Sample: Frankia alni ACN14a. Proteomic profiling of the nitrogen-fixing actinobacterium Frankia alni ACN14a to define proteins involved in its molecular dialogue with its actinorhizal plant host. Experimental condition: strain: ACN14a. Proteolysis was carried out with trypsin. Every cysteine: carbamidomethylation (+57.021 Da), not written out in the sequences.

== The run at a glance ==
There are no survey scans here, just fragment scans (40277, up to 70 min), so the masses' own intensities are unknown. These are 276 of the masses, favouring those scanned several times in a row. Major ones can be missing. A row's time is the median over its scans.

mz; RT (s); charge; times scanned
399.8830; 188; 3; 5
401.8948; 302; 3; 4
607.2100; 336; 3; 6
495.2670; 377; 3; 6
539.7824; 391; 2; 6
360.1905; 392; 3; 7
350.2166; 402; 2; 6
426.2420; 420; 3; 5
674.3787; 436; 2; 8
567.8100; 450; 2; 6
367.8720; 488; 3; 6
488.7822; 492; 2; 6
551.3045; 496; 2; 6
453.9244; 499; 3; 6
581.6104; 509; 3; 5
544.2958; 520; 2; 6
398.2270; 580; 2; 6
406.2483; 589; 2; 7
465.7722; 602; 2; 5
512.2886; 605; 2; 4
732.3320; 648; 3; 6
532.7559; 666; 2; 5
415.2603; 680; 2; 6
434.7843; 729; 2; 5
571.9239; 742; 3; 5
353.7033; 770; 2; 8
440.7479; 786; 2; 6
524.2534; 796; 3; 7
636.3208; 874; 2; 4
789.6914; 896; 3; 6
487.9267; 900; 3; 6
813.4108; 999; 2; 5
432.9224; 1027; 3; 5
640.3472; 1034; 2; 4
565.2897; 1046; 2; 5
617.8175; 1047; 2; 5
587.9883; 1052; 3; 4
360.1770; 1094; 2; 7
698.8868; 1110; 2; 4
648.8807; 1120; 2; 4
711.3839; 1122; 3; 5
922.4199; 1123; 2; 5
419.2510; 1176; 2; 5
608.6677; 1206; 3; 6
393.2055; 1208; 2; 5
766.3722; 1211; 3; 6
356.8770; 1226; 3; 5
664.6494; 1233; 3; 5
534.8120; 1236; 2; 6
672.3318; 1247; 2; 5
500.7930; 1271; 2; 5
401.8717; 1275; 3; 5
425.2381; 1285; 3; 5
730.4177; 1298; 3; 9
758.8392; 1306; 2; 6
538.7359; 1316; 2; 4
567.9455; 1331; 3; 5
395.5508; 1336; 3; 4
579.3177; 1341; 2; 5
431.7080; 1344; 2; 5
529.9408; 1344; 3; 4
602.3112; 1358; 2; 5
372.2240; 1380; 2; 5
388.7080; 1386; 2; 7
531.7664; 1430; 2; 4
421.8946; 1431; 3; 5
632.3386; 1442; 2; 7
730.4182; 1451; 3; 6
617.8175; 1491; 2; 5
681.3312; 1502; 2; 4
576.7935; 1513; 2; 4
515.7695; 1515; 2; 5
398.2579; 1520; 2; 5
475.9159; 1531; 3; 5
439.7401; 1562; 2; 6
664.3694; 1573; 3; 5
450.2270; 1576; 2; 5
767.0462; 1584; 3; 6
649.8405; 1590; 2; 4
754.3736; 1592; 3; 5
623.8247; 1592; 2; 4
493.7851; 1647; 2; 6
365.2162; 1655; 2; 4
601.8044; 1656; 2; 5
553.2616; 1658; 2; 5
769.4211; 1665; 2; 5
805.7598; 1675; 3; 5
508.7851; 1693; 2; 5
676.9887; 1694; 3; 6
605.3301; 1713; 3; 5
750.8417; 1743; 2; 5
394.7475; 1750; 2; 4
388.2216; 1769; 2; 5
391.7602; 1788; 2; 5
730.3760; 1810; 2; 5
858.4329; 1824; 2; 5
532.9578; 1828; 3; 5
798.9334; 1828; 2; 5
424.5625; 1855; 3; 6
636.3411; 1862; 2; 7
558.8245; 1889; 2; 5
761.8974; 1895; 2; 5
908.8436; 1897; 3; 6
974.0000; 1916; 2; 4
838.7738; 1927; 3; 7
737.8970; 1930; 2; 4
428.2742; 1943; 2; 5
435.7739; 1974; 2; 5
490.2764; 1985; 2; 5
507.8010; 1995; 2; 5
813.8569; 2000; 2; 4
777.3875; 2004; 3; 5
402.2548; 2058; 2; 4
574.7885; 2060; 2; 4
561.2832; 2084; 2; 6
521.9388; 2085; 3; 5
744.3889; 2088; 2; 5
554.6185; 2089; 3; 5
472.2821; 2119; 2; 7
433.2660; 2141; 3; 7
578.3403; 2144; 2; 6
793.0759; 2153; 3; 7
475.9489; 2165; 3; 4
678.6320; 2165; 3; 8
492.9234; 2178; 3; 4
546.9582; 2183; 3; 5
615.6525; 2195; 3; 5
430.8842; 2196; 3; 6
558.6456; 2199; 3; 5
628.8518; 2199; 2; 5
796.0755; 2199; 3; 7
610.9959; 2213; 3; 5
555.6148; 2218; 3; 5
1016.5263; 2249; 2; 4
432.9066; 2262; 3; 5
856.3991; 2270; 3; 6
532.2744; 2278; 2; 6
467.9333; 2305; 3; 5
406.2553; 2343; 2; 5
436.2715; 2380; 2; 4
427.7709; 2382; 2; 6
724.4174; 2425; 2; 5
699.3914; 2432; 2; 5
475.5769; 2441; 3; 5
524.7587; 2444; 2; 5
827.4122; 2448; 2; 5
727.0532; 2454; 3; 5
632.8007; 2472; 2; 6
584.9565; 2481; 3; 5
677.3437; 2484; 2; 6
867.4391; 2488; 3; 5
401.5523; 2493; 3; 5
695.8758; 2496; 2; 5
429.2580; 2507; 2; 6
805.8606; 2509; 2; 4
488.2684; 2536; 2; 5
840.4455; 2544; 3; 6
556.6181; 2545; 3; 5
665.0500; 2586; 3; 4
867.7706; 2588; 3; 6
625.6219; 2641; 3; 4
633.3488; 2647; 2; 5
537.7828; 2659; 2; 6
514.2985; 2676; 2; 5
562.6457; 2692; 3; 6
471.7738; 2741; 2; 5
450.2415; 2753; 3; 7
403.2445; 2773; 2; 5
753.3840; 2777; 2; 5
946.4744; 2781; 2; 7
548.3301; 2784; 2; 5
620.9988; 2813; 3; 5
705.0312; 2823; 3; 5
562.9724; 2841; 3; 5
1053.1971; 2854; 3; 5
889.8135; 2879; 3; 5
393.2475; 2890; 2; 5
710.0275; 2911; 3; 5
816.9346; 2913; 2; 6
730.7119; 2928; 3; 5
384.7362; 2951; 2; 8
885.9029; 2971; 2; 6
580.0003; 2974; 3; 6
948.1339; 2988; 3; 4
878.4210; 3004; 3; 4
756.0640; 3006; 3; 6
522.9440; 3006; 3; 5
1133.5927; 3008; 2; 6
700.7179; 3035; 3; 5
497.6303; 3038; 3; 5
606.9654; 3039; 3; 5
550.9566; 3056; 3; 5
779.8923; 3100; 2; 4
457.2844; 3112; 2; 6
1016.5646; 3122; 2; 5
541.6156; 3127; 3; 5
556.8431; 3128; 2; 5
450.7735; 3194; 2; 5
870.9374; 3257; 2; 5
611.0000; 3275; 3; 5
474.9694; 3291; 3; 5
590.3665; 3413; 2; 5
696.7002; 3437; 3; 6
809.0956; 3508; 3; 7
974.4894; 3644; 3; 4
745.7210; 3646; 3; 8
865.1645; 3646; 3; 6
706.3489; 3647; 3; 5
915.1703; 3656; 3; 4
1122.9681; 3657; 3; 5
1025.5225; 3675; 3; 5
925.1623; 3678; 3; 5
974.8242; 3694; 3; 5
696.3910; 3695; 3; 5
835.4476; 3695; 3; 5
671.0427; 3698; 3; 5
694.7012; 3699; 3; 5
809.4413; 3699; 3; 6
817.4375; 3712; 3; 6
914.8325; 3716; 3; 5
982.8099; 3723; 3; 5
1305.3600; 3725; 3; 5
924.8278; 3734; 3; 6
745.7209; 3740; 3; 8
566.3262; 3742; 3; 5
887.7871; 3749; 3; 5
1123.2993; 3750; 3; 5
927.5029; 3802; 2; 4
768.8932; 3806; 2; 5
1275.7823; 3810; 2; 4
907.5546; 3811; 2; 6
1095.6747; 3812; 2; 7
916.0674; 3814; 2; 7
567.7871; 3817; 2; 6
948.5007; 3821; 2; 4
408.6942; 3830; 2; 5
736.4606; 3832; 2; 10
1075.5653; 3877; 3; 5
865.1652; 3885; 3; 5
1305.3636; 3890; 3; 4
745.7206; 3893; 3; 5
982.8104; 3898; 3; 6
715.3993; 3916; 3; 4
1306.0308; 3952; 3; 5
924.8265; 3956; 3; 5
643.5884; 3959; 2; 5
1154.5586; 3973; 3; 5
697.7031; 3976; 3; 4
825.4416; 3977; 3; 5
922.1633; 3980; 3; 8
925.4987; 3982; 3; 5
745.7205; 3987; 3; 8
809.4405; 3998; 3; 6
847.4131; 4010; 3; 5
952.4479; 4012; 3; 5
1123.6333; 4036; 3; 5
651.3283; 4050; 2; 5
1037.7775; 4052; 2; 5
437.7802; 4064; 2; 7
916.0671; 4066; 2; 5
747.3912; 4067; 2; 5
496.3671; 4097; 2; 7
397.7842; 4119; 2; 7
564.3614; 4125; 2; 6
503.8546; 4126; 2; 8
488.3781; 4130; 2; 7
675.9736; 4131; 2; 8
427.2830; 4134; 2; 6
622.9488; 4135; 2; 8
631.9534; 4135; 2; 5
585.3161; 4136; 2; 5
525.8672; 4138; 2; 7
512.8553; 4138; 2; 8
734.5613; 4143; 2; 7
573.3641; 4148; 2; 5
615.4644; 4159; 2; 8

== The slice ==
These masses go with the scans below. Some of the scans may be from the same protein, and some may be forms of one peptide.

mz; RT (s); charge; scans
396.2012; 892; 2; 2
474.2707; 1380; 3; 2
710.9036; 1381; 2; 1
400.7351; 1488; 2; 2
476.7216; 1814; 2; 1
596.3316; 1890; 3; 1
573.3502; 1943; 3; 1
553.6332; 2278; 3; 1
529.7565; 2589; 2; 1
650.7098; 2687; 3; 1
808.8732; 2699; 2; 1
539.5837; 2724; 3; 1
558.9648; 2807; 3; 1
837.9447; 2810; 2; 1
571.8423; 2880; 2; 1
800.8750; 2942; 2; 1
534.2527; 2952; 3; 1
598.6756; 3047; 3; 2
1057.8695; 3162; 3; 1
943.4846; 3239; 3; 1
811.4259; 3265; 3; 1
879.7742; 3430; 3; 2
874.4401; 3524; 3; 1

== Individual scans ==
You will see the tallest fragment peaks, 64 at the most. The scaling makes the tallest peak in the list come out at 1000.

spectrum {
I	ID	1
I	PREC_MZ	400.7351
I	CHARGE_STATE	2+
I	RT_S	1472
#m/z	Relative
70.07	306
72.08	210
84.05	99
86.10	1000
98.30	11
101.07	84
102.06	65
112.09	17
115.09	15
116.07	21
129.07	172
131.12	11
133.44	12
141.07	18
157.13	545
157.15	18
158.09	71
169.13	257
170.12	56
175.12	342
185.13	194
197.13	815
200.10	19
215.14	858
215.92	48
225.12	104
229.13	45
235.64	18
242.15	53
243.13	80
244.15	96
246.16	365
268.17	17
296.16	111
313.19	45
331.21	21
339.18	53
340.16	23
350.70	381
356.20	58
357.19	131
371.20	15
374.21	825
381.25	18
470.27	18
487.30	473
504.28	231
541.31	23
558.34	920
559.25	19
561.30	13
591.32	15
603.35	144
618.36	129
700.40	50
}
Fragment matches:
* 175.12 = y1 +R
* 246.16 = y2 +A
* 374.21 = y3 +Q
* 487.30 = y4 +L
* 244.15 = y4++
* 558.34 = y5 +A
* 243.13 = b2 +EI
* 158.09 = y1-NH3
* 229.13 = y2-NH3
* 356.20 = y3-H2O
* 357.19 = y3-NH3
* 470.27 = y4-NH3
* 235.64 = y4-NH3++
* 541.31 = y5-NH3
* 225.12 = b2-H2O
* 296.16 = b3-H2O
* 102.06 = a1
* 215.14 = a2
* 157.13 = internal IA-CO
* 185.13 = internal IA
* 200.10 = internal QA
* 242.15 = internal LQ
* 313.19 = internal ALQ
* 84.05 = E-H2O immonium
* 86.10 = L/I immonium
* 101.07 = Q immonium
* 112.09 = R-NH3 immonium
Top candidate: EIALQAR
Certainty: confident, 99%
From: DNA-directed RNA polymerase subunit beta' (rpoC, Q0RRS9)

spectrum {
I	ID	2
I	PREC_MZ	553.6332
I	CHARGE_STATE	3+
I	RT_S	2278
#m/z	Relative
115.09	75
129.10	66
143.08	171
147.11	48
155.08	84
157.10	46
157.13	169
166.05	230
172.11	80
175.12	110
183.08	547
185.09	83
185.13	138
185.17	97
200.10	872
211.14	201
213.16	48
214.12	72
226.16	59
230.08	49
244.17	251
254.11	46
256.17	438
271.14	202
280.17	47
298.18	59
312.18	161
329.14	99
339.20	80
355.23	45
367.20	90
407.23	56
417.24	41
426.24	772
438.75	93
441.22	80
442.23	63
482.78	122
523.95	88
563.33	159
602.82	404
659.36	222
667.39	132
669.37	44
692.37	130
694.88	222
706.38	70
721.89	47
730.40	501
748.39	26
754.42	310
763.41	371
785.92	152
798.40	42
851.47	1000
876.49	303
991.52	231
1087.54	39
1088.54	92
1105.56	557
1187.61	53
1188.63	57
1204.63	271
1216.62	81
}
Fragment matches:
* 147.11 = y1 +K
* 244.17 = y2 +P
* 407.23 = y3 +Y
* 563.33 = y4 +R
* 692.37 = y5 +E
* 763.41 = y6 +A
* 876.49 = y7 +L
* 438.75 = y7++
* 991.52 = y8 +D
* 1105.56 = y9 +N
* 1204.63 = y10 +V
* 602.82 = y10++
* 659.36 = y11++ +I
* 694.88 = y12++ +A
* 730.40 = y13++ +A
* 200.10 = b2 +AQ
* 271.14 = b3 +A
* 129.10 = y1-H2O
* 226.16 = y2-H2O
* 1087.54 = y9-H2O
* 1088.54 = y9-NH3
* 1187.61 = y10-NH3
* 721.89 = y13-NH3++
* 785.92 = y14-NH3++
* 183.08 = b2-NH3
* 254.11 = b3-NH3
* 172.11 = a2
* 115.09 = internal AA-CO
* 143.08 = internal AA
* 157.13 = internal AI-CO
* 185.13 = internal AI
* 185.17 = internal IV-CO
* 213.16 = internal IV
* 214.12 = internal VN
* 230.08 = internal ND
* 256.17 = internal AAI
* 329.14 = internal VND
* 355.23 = internal AAIV
* 442.23 = internal IVND
Top candidate: AQAAIVNDLAERYPK
Certainty: confident, 99%
From: DNA-directed RNA polymerase subunit beta' (rpoC, Q0RRS9)

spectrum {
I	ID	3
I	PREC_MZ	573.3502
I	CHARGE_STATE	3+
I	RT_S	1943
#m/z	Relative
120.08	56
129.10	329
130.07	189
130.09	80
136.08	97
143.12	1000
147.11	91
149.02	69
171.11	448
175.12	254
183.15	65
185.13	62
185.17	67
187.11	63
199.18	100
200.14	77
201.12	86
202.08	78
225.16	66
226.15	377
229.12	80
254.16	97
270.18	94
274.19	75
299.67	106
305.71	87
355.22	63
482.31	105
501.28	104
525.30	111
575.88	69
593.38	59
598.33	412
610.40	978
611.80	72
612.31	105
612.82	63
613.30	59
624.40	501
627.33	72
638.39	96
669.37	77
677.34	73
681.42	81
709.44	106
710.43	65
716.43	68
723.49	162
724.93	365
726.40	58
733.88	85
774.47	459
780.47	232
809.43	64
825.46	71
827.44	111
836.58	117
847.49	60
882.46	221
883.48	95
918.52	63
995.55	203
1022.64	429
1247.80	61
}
Fragment matches:
* 147.11 = y1 +K
* 610.40 = y5
* 305.71 = y5++
* 723.49 = y6 +I
* 836.58 = y7 +I
* 1022.64 = y9 +GE
* 575.88 = y10++ +K
* 1247.80 = y11 +P
* 624.40 = y11++
* 681.42 = y12++ +N
* 724.93 = y13++ +S
* 774.47 = y14++ +V
* 171.11 = b2 +GL
* 270.18 = b3 +V
* 882.46 = b9
* 995.55 = b10 +I
* 129.10 = y1-H2O
* 130.09 = y1-NH3
* 593.38 = y5-NH3
* 143.12 = a2
* 187.11 = internal VS
* 202.08 = internal SN
* 226.15 = internal PK
* 254.16 = internal PR
* 525.30 = internal PKGEI
* 638.39 = internal PKGEII
Top candidate: GLVSNPKGEIIPRPIK
Certainty: confident, 99%
From: DNA-directed RNA polymerase subunit beta' (rpoC, Q0RRS9)

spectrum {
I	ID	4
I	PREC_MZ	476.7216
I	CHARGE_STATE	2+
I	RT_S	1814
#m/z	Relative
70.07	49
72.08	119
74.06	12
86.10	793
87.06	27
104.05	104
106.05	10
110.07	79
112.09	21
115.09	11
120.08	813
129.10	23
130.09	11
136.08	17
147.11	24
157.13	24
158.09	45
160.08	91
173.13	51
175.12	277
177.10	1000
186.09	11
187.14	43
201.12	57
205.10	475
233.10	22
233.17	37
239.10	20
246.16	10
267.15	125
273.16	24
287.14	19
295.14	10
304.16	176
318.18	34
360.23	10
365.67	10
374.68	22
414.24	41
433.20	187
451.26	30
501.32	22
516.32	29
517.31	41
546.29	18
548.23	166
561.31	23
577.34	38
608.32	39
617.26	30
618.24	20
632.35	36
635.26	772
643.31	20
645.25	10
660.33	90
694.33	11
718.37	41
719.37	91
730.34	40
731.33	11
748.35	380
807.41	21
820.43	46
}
Fragment matches:
* 175.12 = y1 +R
* 304.16 = y2 +E
* 433.20 = y3 +E
* 548.23 = y4 +D
* 635.26 = y5 +S
* 748.35 = y6 +L
* 374.68 = y6++
* 205.10 = b2 +GF
* 318.18 = b3 +L
* 158.09 = y1-NH3
* 287.14 = y2-NH3
* 617.26 = y5-H2O
* 618.24 = y5-NH3
* 730.34 = y6-H2O
* 365.67 = y6-H2O++
* 177.10 = a2
* 173.13 = internal LS-CO
* 201.12 = internal LS
* 86.10 = L/I immonium
* 112.09 = R-NH3 immonium
* 120.08 = F immonium
Top candidate: GFLSDEER
Certainty: confident, 99%
From: DNA-directed RNA polymerase subunit beta' (rpoC, Q0RRS9)

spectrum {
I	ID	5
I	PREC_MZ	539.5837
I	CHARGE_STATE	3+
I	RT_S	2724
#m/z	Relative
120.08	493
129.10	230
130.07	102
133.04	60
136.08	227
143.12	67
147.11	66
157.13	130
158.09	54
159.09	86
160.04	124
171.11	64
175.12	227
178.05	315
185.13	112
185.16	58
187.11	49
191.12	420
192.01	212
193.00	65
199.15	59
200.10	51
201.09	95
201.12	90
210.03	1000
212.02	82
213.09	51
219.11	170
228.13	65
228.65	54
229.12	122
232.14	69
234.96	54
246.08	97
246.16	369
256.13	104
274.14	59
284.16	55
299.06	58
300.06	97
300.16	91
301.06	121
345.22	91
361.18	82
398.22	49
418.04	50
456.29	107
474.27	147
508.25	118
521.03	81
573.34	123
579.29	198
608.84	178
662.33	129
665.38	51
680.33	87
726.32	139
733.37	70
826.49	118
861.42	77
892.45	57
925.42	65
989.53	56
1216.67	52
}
Fragment matches:
* 175.12 = y1 +R
* 246.16 = y2 +A
* 361.18 = y3 +D
* 508.25 = y4 +F
* 579.29 = y5 +A
* 726.32 = y6 +M(ox)
* 925.42 = y8 +AQ
* 219.11 = b2 +AF
* 158.09 = y1-NH3
* 662.33 = y6-CH4SO
* 861.42 = y8-CH4SO
* 191.12 = a2
* 256.13 = internal SSV-H2O
* 274.14 = internal SSV
* 300.16 = internal VAE
* 120.08 = F immonium
Top candidate: AFSSVAEAQM(ox)AFDAR
Certainty: confident, 99%
From: DNA-directed RNA polymerase subunit beta' (rpoC, Q0RRS9)

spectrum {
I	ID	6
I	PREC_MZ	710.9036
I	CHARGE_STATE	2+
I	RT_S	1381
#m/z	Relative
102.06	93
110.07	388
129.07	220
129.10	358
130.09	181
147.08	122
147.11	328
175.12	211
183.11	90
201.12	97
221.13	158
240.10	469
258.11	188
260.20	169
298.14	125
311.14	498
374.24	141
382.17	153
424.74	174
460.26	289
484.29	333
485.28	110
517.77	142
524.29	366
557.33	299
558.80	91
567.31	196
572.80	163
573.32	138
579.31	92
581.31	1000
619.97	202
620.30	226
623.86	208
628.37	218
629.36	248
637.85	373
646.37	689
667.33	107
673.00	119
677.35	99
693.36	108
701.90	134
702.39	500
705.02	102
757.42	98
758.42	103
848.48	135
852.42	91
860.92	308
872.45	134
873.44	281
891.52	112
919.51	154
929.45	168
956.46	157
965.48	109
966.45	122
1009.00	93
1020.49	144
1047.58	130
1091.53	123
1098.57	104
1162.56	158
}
Fragment matches:
* 147.11 = y1 +K
* 260.20 = y2 +I
* 374.24 = y3 +N
* 484.29 = b4
* 848.48 = b7 +LNH
* 424.74 = b7++
* 919.51 = b8 +A
* 460.26 = b8++
* 1047.58 = b9 +Q
* 524.29 = b9++
* 581.31 = b10++ +N
* 637.85 = b11++ +I
* 129.10 = y1-H2O
* 130.09 = y1-NH3
* 693.36 = y6-NH3
* 517.77 = y9-H2O++
* 567.31 = y10-H2O++
* 623.86 = y11-H2O++
* 572.80 = b10-NH3++
* 891.52 = a8
* 701.90 = precursor-H2O++
* 702.39 = precursor-NH3++
* 110.07 = H immonium
Top candidate: RLVDLNHAQNIK
Certainty: confident, 99%
From: DNA-directed RNA polymerase subunit beta' (rpoC, Q0RRS9)

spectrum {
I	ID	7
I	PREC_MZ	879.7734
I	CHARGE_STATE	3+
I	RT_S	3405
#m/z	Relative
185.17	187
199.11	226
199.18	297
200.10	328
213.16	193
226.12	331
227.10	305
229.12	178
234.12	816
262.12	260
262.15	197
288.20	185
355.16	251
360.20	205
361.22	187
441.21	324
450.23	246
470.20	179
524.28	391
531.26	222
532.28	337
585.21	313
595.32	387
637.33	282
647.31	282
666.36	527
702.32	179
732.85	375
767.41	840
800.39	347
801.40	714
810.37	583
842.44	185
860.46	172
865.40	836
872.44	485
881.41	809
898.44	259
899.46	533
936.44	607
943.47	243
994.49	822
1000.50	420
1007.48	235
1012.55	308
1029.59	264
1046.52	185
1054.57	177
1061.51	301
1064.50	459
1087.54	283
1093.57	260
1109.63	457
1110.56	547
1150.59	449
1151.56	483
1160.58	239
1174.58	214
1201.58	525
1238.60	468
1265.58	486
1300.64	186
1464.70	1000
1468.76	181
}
Fragment matches:
* 288.20 = y2 +IR
* 865.40 = y7
* 936.44 = y8 +A
* 1007.48 = y9 +A
* 1064.50 = y10 +G
* 1265.58 = y12 +NS
* 262.12 = b2 +NF
* 702.32 = b6
* 898.44 = b8 +PV
* 1061.51 = b9 +Y
* 1160.58 = b10 +V
* 801.40 = y7-CH4SO
* 872.44 = y8-CH4SO
* 1000.50 = y10-CH4SO
* 1087.54 = y11-CH4SO
* 1201.58 = y12-CH4SO
* 1300.64 = y13-CH4SO
* 881.41 = b8-NH3
* 1468.76 = b13-H2O
* 234.12 = a2
* 200.10 = internal GAA
* 441.21 = internal PQTN
* 637.33 = internal PQTNPV
Top candidate: NFPQTNPVYVLVNSGAAGNM(ox)MQIR
Certainty: tentative, 50%
Other possibilities: NFPQTNPVYVLVNSGAAGNMM(ox)QIR - tentative, 40%
From: DNA-directed RNA polymerase subunit beta' (rpoC, Q0RRS9)

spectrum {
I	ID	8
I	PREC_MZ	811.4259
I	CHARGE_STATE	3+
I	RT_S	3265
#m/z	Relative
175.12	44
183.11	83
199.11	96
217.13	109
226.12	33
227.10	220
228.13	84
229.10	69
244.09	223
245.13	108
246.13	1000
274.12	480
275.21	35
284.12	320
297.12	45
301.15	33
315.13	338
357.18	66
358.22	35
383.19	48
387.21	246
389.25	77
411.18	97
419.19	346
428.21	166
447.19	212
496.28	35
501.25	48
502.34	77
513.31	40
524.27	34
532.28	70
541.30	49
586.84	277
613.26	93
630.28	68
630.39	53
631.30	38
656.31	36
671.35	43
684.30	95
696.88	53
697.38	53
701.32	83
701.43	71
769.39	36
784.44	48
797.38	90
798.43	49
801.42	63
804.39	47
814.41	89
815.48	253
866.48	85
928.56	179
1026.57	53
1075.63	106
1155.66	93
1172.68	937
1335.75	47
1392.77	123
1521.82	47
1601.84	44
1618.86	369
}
Fragment matches:
* 275.21 = y2 +KK
* 389.25 = y3 +N
* 502.34 = y4 +L
* 630.39 = y5 +Q
* 701.43 = y6 +A
* 815.48 = y7 +N
* 928.56 = y8 +I
* 1075.63 = y9 +F
* 1172.68 = y10 +P
* 586.84 = y10++
* 1335.75 = y11 +Y
* 1392.77 = y12 +G
* 696.88 = y12++
* 1521.82 = y13 +E
* 1618.86 = y14 +P
* 866.48 = y15++ +L
* 274.12 = b2 +CL
* 387.21 = b3 +L
* 501.25 = b4 +N
* 814.41 = b7 +EAL
* 1155.66 = y10-NH3
* 1601.84 = y14-NH3
* 801.42 = y14-NH3++
* 613.26 = b5-NH3
* 684.30 = b6-NH3
* 797.38 = b7-NH3
* 246.13 = a2
* 199.11 = internal PE-CO
* 217.13 = internal PF-CO
* 227.10 = internal PE
* 228.13 = internal LN
* 244.09 = internal NE
* 245.13 = internal PF
* 284.12 = internal PEG
* 297.12 = internal NEA-H2O
* 315.13 = internal NEA
* 357.18 = internal LNE
* 358.22 = internal PFI
* 428.21 = internal LNEA
* 447.19 = internal PEGY
* 671.35 = internal PFINAQ
* 697.38 = y12++ 13C
Top candidate: CLLNEALPEGYPFINAQLNKK
Certainty: confident, 99%
From: DNA-directed RNA polymerase subunit beta' (rpoC, Q0RRS9)

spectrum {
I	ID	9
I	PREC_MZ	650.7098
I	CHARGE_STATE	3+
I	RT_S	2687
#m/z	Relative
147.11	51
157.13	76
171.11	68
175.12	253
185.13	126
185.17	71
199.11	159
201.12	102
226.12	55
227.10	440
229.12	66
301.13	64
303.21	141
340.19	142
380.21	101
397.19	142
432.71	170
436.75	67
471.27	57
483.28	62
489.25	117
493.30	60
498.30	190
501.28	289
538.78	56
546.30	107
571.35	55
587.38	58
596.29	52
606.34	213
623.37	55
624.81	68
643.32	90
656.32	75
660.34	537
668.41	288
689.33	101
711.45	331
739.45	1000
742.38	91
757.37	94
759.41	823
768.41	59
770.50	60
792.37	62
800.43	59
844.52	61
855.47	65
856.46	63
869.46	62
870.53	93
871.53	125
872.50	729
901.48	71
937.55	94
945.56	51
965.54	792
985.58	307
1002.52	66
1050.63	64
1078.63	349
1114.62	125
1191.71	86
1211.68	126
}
Fragment matches:
* 175.12 = y1 +R
* 303.21 = y2 +K
* 546.30 = y4 +NE
* 660.34 = y5 +N
* 759.41 = y6 +V
* 380.21 = y6++
* 872.50 = y7 +I
* 436.75 = y7++
* 985.58 = y8 +I
* 493.30 = y8++
* 1114.62 = y9 +E
* 1211.68 = y10 +P
* 606.34 = y10++
* 498.30 = b4
* 668.41 = b6 +LG
* 739.45 = b7 +A
* 965.54 = b9 +PE
* 483.28 = b9++
* 1078.63 = b10 +I
* 1191.71 = b11 +I
* 643.32 = y5-NH3
* 742.38 = y6-NH3
* 855.47 = y7-NH3
* 711.45 = a7
* 937.55 = a9
* 1050.63 = a10
* 171.11 = internal LG
* 199.11 = internal PE-CO
* 201.12 = internal LD-CO
* 226.12 = internal GAP
* 227.10 = internal PE
* 229.12 = internal LD
* 340.19 = internal PEI
Top candidate: RLLDLGAPEIIVNNEKR
Certainty: confident, 99%
From: DNA-directed RNA polymerase subunit beta' (rpoC, Q0RRS9)

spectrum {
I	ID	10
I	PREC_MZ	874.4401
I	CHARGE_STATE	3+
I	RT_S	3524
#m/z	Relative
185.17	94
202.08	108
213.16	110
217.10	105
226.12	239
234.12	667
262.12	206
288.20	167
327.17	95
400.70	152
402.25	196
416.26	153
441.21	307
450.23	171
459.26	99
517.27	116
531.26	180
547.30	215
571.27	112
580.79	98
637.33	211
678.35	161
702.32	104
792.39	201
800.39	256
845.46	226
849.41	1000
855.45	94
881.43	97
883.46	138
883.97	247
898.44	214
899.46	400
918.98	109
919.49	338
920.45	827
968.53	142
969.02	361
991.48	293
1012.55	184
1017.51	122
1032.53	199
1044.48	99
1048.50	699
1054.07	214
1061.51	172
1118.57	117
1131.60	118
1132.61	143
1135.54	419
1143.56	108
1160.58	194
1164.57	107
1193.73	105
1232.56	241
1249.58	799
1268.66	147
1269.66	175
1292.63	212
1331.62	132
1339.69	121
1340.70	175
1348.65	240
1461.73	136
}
Fragment matches:
* 288.20 = y2 +IR
* 416.26 = y3 +Q
* 547.30 = y4 +M
* 678.35 = y5 +M
* 792.39 = y6 +N
* 849.41 = y7 +G
* 920.45 = y8 +A
* 991.48 = y9 +A
* 1048.50 = y10 +G
* 1135.54 = y11 +S
* 1249.58 = y12 +N
* 1348.65 = y13 +V
* 1461.73 = y14 +L
* 262.12 = b2 +NF
* 702.32 = b6
* 898.44 = b8 +PV
* 1061.51 = b9 +Y
* 1160.58 = b10 +V
* 1232.56 = y12-NH3
* 1331.62 = y13-NH3
* 1044.48 = b9-NH3
* 1143.56 = b10-NH3
* 234.12 = a2
* 185.17 = internal VL-CO
* 202.08 = internal NS
* 213.16 = internal VL
* 226.12 = internal PQ
* 327.17 = internal PQT
* 441.21 = internal PQTN
* 459.26 = internal PVYV
* 637.33 = internal PQTNPV
Top candidate: NFPQTNPVYVLVNSGAAGNMMQIR
Certainty: confident, 99%
From: DNA-directed RNA polymerase subunit beta' (rpoC, Q0RRS9)
Another precursor seems to contribute: AAIEEGIVAGGGAALAHVTSVLDDGLGR, charge 3, m/z 873.80; its peaks: y4 402.25, y5 517.27, y10 1032.53, y11 1131.60, y12 1268.66, y13 1339.69

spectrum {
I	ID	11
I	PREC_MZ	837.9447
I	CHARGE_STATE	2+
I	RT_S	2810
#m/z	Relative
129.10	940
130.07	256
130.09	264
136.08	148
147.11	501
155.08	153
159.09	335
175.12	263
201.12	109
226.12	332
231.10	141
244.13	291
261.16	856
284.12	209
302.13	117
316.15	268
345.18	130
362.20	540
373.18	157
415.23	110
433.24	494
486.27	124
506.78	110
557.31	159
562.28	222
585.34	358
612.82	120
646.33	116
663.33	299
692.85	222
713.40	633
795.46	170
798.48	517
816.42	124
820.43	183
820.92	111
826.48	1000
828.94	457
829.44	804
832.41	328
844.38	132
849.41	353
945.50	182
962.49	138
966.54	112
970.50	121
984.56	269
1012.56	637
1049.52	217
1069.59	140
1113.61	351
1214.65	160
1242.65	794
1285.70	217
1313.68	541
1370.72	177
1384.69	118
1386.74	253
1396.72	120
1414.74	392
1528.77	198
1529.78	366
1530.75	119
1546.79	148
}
Fragment matches:
* 147.11 = y1 +K
* 261.16 = y2 +N
* 362.20 = y3 +T
* 433.24 = y4 +A
* 562.28 = y5 +E
* 663.33 = y6 +T
* 849.41 = y7 +W
* 962.49 = y8 +I
* 373.18 = b3 +RSE
* 486.27 = b4 +L
* 585.34 = b5 +V
* 713.40 = b6 +Q
* 826.48 = b7 +I
* 1012.56 = b8 +W
* 506.78 = b8++
* 1113.61 = b9 +T
* 1242.65 = b10 +E
* 1313.68 = b11 +A
* 1414.74 = b12 +T
* 1528.77 = b13 +N
* 129.10 = y1-H2O
* 130.09 = y1-NH3
* 244.13 = y2-NH3
* 345.18 = y3-NH3
* 415.23 = y4-H2O
* 612.82 = b10-H2O++
* 1396.72 = b12-H2O
* 798.48 = a7
* 984.56 = a8
* 1214.65 = a10
* 1386.74 = a12
* 828.94 = precursor-H2O++
* 829.44 = precursor-NH3++
* 231.10 = internal TE
* 284.12 = internal TEA-H2O
* 302.13 = internal TEA
* 159.09 = W immonium
Top candidate: RSELVQIWTEATNK
Certainty: confident, 99%
From: DNA-directed RNA polymerase subunit beta' (rpoC, Q0RRS9)

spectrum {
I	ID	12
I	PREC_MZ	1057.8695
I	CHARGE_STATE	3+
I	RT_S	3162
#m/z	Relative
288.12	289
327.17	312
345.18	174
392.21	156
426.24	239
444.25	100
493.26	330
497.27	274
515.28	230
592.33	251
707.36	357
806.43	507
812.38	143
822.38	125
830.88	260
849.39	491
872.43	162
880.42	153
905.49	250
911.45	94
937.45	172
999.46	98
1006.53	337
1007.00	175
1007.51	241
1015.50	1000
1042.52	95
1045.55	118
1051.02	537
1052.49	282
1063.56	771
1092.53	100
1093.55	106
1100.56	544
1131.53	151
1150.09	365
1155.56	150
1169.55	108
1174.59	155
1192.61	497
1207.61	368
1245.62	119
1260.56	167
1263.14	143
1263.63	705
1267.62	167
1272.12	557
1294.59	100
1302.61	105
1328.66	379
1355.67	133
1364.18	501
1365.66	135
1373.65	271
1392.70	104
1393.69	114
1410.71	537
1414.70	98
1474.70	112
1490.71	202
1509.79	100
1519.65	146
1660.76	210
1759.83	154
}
Fragment matches:
* 937.45 = y7
* 1015.50 = y17++
* 1051.02 = y18++ +A
* 1100.56 = y19++ +V
* 1150.09 = y20++ +V
* 1207.61 = y21++ +D
* 1272.12 = y22++ +E
* 1328.66 = y23++ +I
* 1364.18 = y24++ +A
* 345.18 = b4
* 444.25 = b5 +V
* 515.28 = b6 +A
* 872.43 = b9 +IED
* 1263.63 = b24++
* 1007.00 = y17-NH3++
* 1042.52 = y18-NH3++
* 1355.67 = y24-NH3++
* 327.17 = b4-H2O
* 426.24 = b5-H2O
* 497.27 = b6-H2O
Top candidate: SGVTVAIEDVVAPPNKAEILDDYEQRADR at M+1
Certainty: fairly confident, 90%
From: DNA-directed RNA polymerase subunit beta' (rpoC, Q0RRS9)

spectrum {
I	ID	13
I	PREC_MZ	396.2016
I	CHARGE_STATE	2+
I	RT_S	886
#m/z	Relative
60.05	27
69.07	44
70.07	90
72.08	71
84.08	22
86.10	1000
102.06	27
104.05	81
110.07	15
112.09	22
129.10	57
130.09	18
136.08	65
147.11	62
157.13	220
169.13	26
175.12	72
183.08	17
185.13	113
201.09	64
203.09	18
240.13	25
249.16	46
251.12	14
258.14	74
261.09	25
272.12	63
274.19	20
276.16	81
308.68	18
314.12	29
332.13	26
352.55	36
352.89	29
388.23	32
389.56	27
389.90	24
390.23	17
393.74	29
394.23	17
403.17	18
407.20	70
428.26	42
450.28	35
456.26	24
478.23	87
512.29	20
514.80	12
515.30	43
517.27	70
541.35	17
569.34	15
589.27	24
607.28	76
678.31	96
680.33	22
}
Fragment matches:
* 147.11 = y1 +K
* 276.16 = y2 +E
* 407.20 = y3 +M
* 478.23 = y4 +A
* 607.28 = y5 +E
* 678.31 = y6 +A
* 185.13 = b2 +IA
* 129.10 = y1-H2O
* 130.09 = y1-NH3
* 258.14 = y2-H2O
* 589.27 = y5-H2O
* 157.13 = a2
* 183.08 = internal AE-H2O
* 201.09 = internal AE
* 203.09 = internal AM
* 261.09 = internal ME
* 272.12 = internal AEA
* 314.12 = internal EAM-H2O
* 332.13 = internal EAM
* 403.17 = internal AEAM
* 84.08 = K-NH3 immonium
* 86.10 = L/I immonium
* 102.06 = E immonium
* 104.05 = M immonium
Top candidate: IAEAMEK
Certainty: confident, 99%
From: DNA-directed RNA polymerase subunit beta' (rpoC, Q0RRS9)

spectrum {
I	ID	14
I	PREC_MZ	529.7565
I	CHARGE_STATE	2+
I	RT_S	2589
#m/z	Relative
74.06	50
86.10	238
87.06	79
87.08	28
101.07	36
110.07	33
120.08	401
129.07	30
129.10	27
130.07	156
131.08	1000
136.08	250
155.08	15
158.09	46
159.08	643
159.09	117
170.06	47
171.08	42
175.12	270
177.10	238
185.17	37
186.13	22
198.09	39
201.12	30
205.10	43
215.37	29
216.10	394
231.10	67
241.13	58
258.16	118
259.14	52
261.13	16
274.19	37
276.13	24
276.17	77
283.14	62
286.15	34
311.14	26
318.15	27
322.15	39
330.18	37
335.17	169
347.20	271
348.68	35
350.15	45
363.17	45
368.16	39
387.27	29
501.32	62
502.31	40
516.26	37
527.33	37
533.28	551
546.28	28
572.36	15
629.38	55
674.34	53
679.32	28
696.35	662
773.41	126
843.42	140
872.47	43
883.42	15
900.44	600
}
Fragment matches:
* 175.12 = y1 +R
* 276.17 = y2 +T
* 347.20 = y3 +A
* 533.28 = y4 +W
* 696.35 = y5 +Y
* 348.68 = y5++
* 843.42 = y6 +F
* 900.44 = y7 +G
* 159.08 = b2 +SA
* 216.10 = b3 +G
* 363.17 = b4 +F
* 158.09 = y1-NH3
* 259.14 = y2-NH3
* 330.18 = y3-NH3
* 516.26 = y4-NH3
* 679.32 = y5-NH3
* 198.09 = b3-H2O
* 131.08 = a2
* 335.17 = a4
* 101.07 = internal AG-CO
* 129.07 = internal AG
* 177.10 = internal GF-CO
* 205.10 = internal GF
* 276.13 = internal AGF
* 283.14 = internal FY-CO
* 311.14 = internal FY
* 322.15 = internal YW-CO
* 350.15 = internal YW
* 368.16 = internal GFY
* 74.06 = T immonium
* 120.08 = F immonium
* 136.08 = Y immonium
* 159.09 = W immonium
Top candidate: SAGFYWATR
Certainty: confident, 99%
From: DNA-directed RNA polymerase subunit beta' (rpoC, Q0RRS9)

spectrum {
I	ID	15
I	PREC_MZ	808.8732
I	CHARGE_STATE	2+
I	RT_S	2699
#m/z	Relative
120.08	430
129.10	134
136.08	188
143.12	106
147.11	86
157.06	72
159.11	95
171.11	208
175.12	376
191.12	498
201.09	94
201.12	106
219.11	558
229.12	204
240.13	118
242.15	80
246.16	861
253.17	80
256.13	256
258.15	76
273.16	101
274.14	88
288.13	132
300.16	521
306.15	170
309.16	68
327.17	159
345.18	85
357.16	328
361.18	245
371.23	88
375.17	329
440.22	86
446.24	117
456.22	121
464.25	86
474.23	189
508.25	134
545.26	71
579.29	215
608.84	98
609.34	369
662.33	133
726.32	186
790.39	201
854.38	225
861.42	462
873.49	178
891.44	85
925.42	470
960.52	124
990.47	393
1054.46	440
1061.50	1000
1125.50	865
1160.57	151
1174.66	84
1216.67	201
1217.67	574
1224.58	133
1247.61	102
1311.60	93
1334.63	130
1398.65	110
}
Same neutral mass as scan 5, at another charge and at about the same time. Recurring here: that scan's b2, y1, y2, y3, y4, y5, y6 and y8.
Fragment matches:
* 175.12 = y1 +R
* 246.16 = y2 +A
* 361.18 = y3 +D
* 508.25 = y4 +F
* 579.29 = y5 +A
* 726.32 = y6 +M(ox)
* 854.38 = y7 +Q
* 925.42 = y8 +A
* 1054.46 = y9 +E
* 1125.50 = y10 +A
* 1224.58 = y11 +V
* 1311.60 = y12 +S
* 219.11 = b2 +AF
* 306.15 = b3 +S
* 662.33 = y6-CH4SO
* 790.39 = y7-CH4SO
* 861.42 = y8-CH4SO
* 990.47 = y9-CH4SO
* 1061.50 = y10-CH4SO
* 1160.57 = y11-CH4SO
* 1334.63 = y13-CH4SO
* 288.13 = b3-H2O
* 375.17 = b4-H2O
* 474.23 = b5-H2O
* 191.12 = a2
* 143.12 = internal VA-CO
* 171.11 = internal VA
* 201.09 = internal AE
* 256.13 = internal SSV-H2O
* 274.14 = internal SSV
* 300.16 = internal VAE
* 345.18 = internal SSVA
* 120.08 = F immonium
Top candidate: AFSSVAEAQM(ox)AFDAR
Certainty: confident, 99%
From: DNA-directed RNA polymerase subunit beta' (rpoC, Q0RRS9)
Another precursor seems to contribute: VTGDALTSPMQGTIVK, charge 2, m/z 809.43; its peaks: y1 147.11, b2 201.12, b3 258.15, y8 873.49, y9 960.52, y11 1174.66

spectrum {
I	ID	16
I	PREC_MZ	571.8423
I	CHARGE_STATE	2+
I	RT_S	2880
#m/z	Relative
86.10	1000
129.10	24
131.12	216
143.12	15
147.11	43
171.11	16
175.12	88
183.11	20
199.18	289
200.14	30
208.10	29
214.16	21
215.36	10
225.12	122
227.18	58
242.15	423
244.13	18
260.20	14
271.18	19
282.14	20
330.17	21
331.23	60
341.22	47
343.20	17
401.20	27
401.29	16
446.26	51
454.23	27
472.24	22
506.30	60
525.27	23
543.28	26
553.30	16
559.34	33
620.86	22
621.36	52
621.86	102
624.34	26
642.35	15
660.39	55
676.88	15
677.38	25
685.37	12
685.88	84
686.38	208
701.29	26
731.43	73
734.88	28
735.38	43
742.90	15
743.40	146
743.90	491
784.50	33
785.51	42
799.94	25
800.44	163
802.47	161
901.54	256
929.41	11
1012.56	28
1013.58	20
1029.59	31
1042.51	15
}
Fragment matches:
* 147.11 = y1 +K
* 260.20 = y2 +L
* 331.23 = y3 +A
* 446.26 = y4 +D
* 559.34 = y5 +L
* 660.39 = y6 +T
* 731.43 = y7 +A
* 802.47 = y8 +A
* 901.54 = y9 +V
* 1029.59 = y10 +Q
* 242.15 = b2 +IQ
* 341.22 = b3 +V
* 129.10 = y1-H2O
* 1012.56 = y10-NH3
* 506.30 = y10-H2O++
* 225.12 = b2-NH3
* 214.16 = a2
* 143.12 = internal VA-CO
* 171.11 = internal VA
* 244.13 = internal AAT
* 330.17 = internal TLD
* 401.20 = internal ATLD
* 86.10 = L/I immonium
Top candidate: IQVAATLDALK
Certainty: confident, 99%
From: DNA-directed RNA polymerase subunit beta' (rpoC, Q0RRS9)

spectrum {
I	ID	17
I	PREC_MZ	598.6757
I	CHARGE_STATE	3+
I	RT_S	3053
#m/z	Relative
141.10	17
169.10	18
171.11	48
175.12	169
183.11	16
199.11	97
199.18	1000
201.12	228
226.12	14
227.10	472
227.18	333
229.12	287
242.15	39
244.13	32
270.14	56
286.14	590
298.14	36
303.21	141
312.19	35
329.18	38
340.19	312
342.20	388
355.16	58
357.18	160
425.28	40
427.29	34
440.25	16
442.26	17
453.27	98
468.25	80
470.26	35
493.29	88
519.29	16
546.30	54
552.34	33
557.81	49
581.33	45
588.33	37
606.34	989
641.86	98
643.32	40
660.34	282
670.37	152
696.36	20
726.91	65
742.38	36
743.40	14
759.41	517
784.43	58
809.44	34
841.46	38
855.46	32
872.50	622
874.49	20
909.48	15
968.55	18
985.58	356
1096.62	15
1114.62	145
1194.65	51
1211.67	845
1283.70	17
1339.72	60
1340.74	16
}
Compared with scan 9, the neutral mass is about 156.10 Da lighter. Recurring here: that scan's y5, y6, y7, y8, y8++, y9, y10 and y10++. Shifted by that mass: scan 9's b4 to 342.20 (b3 here), b9 to 809.44 (b8 here).
Fragment matches:
* 175.12 = y1 +R
* 303.21 = y2 +K
* 546.30 = y4 +NE
* 660.34 = y5 +N
* 759.41 = y6 +V
* 872.50 = y7 +I
* 985.58 = y8 +I
* 493.29 = y8++
* 1114.62 = y9 +E
* 557.81 = y9++
* 1211.67 = y10 +P
* 606.34 = y10++
* 641.86 = y11++ +A
* 670.37 = y12++ +G
* 726.91 = y13++ +L
* 784.43 = y14++ +D
* 227.18 = b2 +LL
* 342.20 = b3 +D
* 809.44 = b8
* 643.32 = y5-NH3
* 742.38 = y6-NH3
* 968.55 = y8-NH3
* 1194.65 = y10-NH3
* 199.18 = a2
* 141.10 = internal AP-CO
* 169.10 = internal AP
* 171.11 = internal LG
* 199.11 = internal PE-CO
* 201.12 = internal LD-CO
* 226.12 = internal GAP
* 227.10 = internal PE
* 229.12 = internal LD
* 242.15 = internal LGA
* 286.14 = internal DLG
* 298.14 = internal APE
* 340.19 = internal PEI
* 355.16 = internal GAPE
* 357.18 = internal DLGA
* 453.27 = internal PEII
* 552.34 = internal PEIIV
Top candidate: LLDLGAPEIIVNNEKR
Certainty: confident, 99%
From: DNA-directed RNA polymerase subunit beta' (rpoC, Q0RRS9)

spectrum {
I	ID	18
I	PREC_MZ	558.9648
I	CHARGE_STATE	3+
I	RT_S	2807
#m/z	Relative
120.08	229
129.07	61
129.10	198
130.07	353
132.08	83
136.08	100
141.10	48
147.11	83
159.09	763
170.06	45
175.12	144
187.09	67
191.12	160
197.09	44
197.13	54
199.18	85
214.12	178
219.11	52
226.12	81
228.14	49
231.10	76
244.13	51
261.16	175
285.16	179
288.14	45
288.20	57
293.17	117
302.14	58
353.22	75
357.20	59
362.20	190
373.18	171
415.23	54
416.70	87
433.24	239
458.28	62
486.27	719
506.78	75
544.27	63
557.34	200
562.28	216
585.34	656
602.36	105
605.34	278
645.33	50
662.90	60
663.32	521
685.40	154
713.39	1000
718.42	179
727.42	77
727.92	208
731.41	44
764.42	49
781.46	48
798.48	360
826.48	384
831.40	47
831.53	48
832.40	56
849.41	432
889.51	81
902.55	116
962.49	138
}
Same neutral mass as scan 11, in a different charge state and at about the same time. Recurring here: scan 11's b8++, y1, y2, y3, y4, y5, y7 and y8.
Fragment matches:
* 147.11 = y1 +K
* 261.16 = y2 +N
* 362.20 = y3 +T
* 433.24 = y4 +A
* 562.28 = y5 +E
* 849.41 = y7 +WT
* 962.49 = y8 +I
* 373.18 = b3 +RSE
* 486.27 = b4 +L
* 585.34 = b5 +V
* 293.17 = b5++
* 713.39 = b6 +Q
* 357.20 = b6++
* 826.48 = b7 +I
* 506.78 = b8++ +W
* 129.10 = y1-H2O
* 244.13 = y2-NH3
* 415.23 = y4-H2O
* 544.27 = y5-H2O
* 645.33 = y6-H2O
* 831.40 = y7-H2O
* 416.70 = y7-NH3++
* 557.34 = a5
* 685.40 = a6
* 798.48 = a7
* 228.14 = internal VQ
* 231.10 = internal TE
* 288.14 = internal WT
* 302.14 = internal TEA
* 159.09 = W immonium
Top candidate: RSELVQIWTEATNK
Certainty: confident, 99%
From: DNA-directed RNA polymerase subunit beta' (rpoC, Q0RRS9)

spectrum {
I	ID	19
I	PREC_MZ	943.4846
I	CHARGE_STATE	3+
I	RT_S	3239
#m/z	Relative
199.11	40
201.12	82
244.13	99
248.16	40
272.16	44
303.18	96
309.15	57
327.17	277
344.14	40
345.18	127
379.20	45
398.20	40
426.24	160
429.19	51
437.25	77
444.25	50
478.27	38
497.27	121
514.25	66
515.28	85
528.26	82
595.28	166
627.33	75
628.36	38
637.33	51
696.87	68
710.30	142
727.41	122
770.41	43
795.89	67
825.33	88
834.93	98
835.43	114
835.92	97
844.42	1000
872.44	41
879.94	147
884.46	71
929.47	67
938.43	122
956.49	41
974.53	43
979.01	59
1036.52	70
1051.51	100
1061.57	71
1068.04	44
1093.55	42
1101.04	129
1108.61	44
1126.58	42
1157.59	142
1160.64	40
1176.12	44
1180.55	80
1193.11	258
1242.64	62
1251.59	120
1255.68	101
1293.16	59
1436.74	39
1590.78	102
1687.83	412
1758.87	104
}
Fragment matches:
* 303.18 = y2 +QR
* 595.28 = y4 +YE
* 710.30 = y5 +D
* 825.33 = y6 +D
* 938.43 = y7 +L
* 1051.51 = y8 +I
* 1180.55 = y9 +E
* 1251.59 = y10 +A
* 1590.78 = y13 +PNK
* 795.89 = y13++
* 1687.83 = y14 +P
* 844.42 = y14++
* 1758.87 = y15 +A
* 879.94 = y15++
* 929.47 = y16++ +V
* 979.01 = y17++ +V
* 1036.52 = y18++ +D
* 1101.04 = y19++ +E
* 1157.59 = y20++ +I
* 1193.11 = y21++ +A
* 1242.64 = y22++ +V
* 1293.16 = y23++ +T
* 244.13 = b3 +SGV
* 345.18 = b4 +T
* 444.25 = b5 +V
* 515.28 = b6 +A
* 628.36 = b7 +I
* 872.44 = b9 +ED
* 835.92 = y14-NH3++
* 327.17 = b4-H2O
* 426.24 = b5-H2O
* 497.27 = b6-H2O
* 201.12 = internal VT
* 272.16 = internal TVA
* 309.15 = internal PPN
* 344.14 = internal EDV
* 437.25 = internal PPNK
* 637.33 = internal PPNKAE
Top candidate: SGVTVAIEDVVAPPNKAEILDDYEQR
Certainty: confident, 99%
From: DNA-directed RNA polymerase subunit beta' (rpoC, Q0RRS9)

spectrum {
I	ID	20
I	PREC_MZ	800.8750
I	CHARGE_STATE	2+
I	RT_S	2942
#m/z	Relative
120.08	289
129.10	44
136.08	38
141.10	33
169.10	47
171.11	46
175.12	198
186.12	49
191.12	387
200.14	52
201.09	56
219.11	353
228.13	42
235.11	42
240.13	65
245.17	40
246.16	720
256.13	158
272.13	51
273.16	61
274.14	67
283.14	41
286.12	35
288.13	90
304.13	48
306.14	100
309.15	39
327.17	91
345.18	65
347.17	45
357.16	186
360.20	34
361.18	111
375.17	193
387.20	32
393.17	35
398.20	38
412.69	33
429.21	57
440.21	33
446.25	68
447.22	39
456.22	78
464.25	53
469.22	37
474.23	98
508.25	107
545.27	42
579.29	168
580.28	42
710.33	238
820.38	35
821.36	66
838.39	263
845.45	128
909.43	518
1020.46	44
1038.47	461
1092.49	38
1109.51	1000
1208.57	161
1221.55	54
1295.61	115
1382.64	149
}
Against scan 5, this peptide measures about 15.99 Da lighter. The peaks in common include that scan's b2, y1, y2, y3, y4 and y5. Shifted by that mass: that scan's y6 to 710.33, y8 to 909.43.
Fragment matches:
* 175.12 = y1 +R
* 246.16 = y2 +A
* 361.18 = y3 +D
* 508.25 = y4 +F
* 579.29 = y5 +A
* 710.33 = y6 +M
* 838.39 = y7 +Q
* 909.43 = y8 +A
* 1038.47 = y9 +E
* 1109.51 = y10 +A
* 1208.57 = y11 +V
* 1295.61 = y12 +S
* 1382.64 = y13 +S
* 219.11 = b2 +AF
* 306.14 = b3 +S
* 393.17 = b4 +S
* 820.38 = y7-H2O
* 821.36 = y7-NH3
* 1020.46 = y9-H2O
* 288.13 = b3-H2O
* 375.17 = b4-H2O
* 474.23 = b5-H2O
* 545.27 = b6-H2O
* 191.12 = a2
* 171.11 = internal VA
* 201.09 = internal AE
* 235.11 = internal FS
* 256.13 = internal SSV-H2O
* 272.13 = internal AEA
* 274.14 = internal SSV
* 345.18 = internal SSVA
* 120.08 = F immonium
Top candidate: AFSSVAEAQMAFDAR
Certainty: confident, 99%
From: DNA-directed RNA polymerase subunit beta' (rpoC, Q0RRS9)

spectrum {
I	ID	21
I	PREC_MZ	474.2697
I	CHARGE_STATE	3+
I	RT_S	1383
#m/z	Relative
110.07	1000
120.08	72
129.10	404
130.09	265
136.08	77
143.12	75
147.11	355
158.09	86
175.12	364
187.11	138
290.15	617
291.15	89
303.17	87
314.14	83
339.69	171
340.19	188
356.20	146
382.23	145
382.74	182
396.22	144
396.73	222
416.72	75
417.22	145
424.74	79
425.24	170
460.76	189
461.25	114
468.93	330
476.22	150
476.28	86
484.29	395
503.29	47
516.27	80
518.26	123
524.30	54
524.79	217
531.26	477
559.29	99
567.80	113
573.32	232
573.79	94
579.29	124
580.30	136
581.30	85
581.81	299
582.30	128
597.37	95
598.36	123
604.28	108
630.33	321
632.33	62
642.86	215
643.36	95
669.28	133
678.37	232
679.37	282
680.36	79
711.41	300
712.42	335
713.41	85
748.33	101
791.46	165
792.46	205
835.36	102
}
The same neutral mass as scan 6, in a different charge state and at about the same time. Recurring here: scan 6's b4, b7++, b9++ and y1.
Fragment matches:
* 147.11 = y1 +K
* 484.29 = b4
* 597.37 = b5 +L
* 711.41 = b6 +N
* 424.74 = b7++ +H
* 524.30 = b9++ +AQ
* 129.10 = y1-H2O
* 130.09 = y1-NH3
* 518.26 = y9-NH3++
* 567.80 = y10-NH3++
* 110.07 = H immonium
Top candidate: RLVDLNHAQNIK
Certainty: fairly confident, 90%
From: DNA-directed RNA polymerase subunit beta' (rpoC, Q0RRS9)
Another precursor seems to contribute: HGRIDVLVNNAGR, charge 3, m/z 474.26; its peaks: y1 175.12, y3 303.17, y4 417.22, y5 531.26, y6 630.33, b6 678.37

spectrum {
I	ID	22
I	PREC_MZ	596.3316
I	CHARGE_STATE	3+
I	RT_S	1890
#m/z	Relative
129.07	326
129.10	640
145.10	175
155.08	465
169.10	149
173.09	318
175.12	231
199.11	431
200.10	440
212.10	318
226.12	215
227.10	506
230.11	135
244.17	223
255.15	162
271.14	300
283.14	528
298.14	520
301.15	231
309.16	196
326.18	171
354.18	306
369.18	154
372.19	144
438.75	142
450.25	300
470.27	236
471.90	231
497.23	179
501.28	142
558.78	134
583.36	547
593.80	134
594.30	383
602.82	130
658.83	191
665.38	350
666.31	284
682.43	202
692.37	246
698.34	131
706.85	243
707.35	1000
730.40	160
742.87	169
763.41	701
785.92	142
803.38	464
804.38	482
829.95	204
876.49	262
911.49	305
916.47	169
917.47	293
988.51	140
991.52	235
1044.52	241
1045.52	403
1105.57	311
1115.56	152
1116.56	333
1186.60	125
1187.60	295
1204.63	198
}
Relative to scan 2, the neutral mass is about 128.10 Da heavier. Shared peaks include that scan's y6, y7, y7++, y8, y9, y10, y10++ and y13++.
Fragment matches:
* 244.17 = y2 +PK
* 692.37 = y5 +ERY
* 763.41 = y6 +A
* 876.49 = y7 +L
* 438.75 = y7++
* 991.52 = y8 +D
* 1105.57 = y9 +N
* 1204.63 = y10 +V
* 602.82 = y10++
* 730.40 = y13++ +AAI
* 829.95 = y15++ +AQ
* 470.27 = b5
* 583.36 = b6 +I
* 682.43 = b7 +V
* 911.49 = b9 +ND
* 129.10 = y1-H2O
* 1187.60 = y10-NH3
* 594.30 = y10-NH3++
* 785.92 = y14-NH3++
* 271.14 = internal AQA
Top candidate: KAQAAIVNDLAERYPK
Certainty: confident, 99%
From: DNA-directed RNA polymerase subunit beta' (rpoC, Q0RRS9)

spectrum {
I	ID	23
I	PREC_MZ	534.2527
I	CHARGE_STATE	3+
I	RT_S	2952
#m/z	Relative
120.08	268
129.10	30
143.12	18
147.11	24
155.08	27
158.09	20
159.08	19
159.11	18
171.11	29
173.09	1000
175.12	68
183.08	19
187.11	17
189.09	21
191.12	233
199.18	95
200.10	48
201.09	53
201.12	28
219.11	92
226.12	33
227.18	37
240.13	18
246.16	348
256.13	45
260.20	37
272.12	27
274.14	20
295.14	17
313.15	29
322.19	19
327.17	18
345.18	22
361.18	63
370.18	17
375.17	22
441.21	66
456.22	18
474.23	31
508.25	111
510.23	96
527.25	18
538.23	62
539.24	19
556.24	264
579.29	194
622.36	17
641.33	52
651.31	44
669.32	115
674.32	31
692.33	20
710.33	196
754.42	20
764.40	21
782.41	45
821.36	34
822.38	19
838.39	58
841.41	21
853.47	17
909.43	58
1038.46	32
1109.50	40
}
The same neutral mass as scan 20, in a different charge state and at about the same time. Recurring here: scan 20's y2, y3, y4, y5, y6, y7, y8 and y10.
Fragment matches:
* 175.12 = y1 +R
* 246.16 = y2 +A
* 361.18 = y3 +D
* 508.25 = y4 +F
* 579.29 = y5 +A
* 710.33 = y6 +M
* 838.39 = y7 +Q
* 909.43 = y8 +A
* 1109.50 = y10 +AE
* 219.11 = b2 +AF
* 692.33 = b7
* 158.09 = y1-NH3
* 821.36 = y7-NH3
* 375.17 = b4-H2O
* 474.23 = b5-H2O
* 674.32 = b7-H2O
* 191.12 = a2
* 143.12 = internal VA-CO
* 159.11 = internal SV-CO
* 171.11 = internal VA
* 173.09 = internal AE-CO
* 183.08 = internal AE-H2O
* 187.11 = internal SV
* 200.10 = internal AQ
* 201.09 = internal AE
* 256.13 = internal SSV-H2O
* 272.12 = internal AEA
* 274.14 = internal SSV
* 345.18 = internal SSVA
* 120.08 = F immonium
Top candidate: AFSSVAEAQMAFDAR
Certainty: confident, 99%
From: DNA-directed RNA polymerase subunit beta' (rpoC, Q0RRS9)

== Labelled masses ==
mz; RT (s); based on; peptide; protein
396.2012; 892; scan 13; IAEAMEK; rpoC
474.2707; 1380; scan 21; RLVDLNHAQNIK; rpoC
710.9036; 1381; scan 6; RLVDLNHAQNIK; rpoC
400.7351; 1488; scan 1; EIALQAR; rpoC
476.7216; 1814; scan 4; GFLSDEER; rpoC
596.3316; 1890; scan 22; KAQAAIVNDLAERYPK; rpoC
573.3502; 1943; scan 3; GLVSNPKGEIIPRPIK; rpoC
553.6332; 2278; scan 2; AQAAIVNDLAERYPK; rpoC
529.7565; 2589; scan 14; SAGFYWATR; rpoC
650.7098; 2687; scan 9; RLLDLGAPEIIVNNEKR; rpoC
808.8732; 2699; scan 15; AFSSVAEAQM(ox)AFDAR; rpoC
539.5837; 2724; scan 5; AFSSVAEAQM(ox)AFDAR; rpoC
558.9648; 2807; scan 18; RSELVQIWTEATNK; rpoC
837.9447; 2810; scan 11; RSELVQIWTEATNK; rpoC
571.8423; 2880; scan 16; IQVAATLDALK; rpoC
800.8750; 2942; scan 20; AFSSVAEAQMAFDAR; rpoC
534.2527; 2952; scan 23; AFSSVAEAQMAFDAR; rpoC
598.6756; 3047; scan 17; LLDLGAPEIIVNNEKR; rpoC
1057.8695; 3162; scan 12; SGVTVAIEDVVAPPNKAEILDDYEQRADR at M+1; rpoC
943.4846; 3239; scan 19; SGVTVAIEDVVAPPNKAEILDDYEQR; rpoC
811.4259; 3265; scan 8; CLLNEALPEGYPFINAQLNKK; rpoC
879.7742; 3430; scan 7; NFPQTNPVYVLVNSGAAGNM(ox)MQIR (site uncertain); rpoC
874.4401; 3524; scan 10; NFPQTNPVYVLVNSGAAGNMMQIR; rpoC

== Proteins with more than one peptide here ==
- Scans 1, 2, 3, 4, 5, 6, 7, 8, 9, 10, 11, 12, 13, 14, 15, 16, 17, 18, 19, 20, 21, 22 and 23: 17 peptides of DNA-directed RNA polymerase subunit beta' (rpoC, Q0RRS9). These scans cover residues 356-372, 459-470, 601-622, 657-741, 749-801 and 808-823 of its 1296 residues.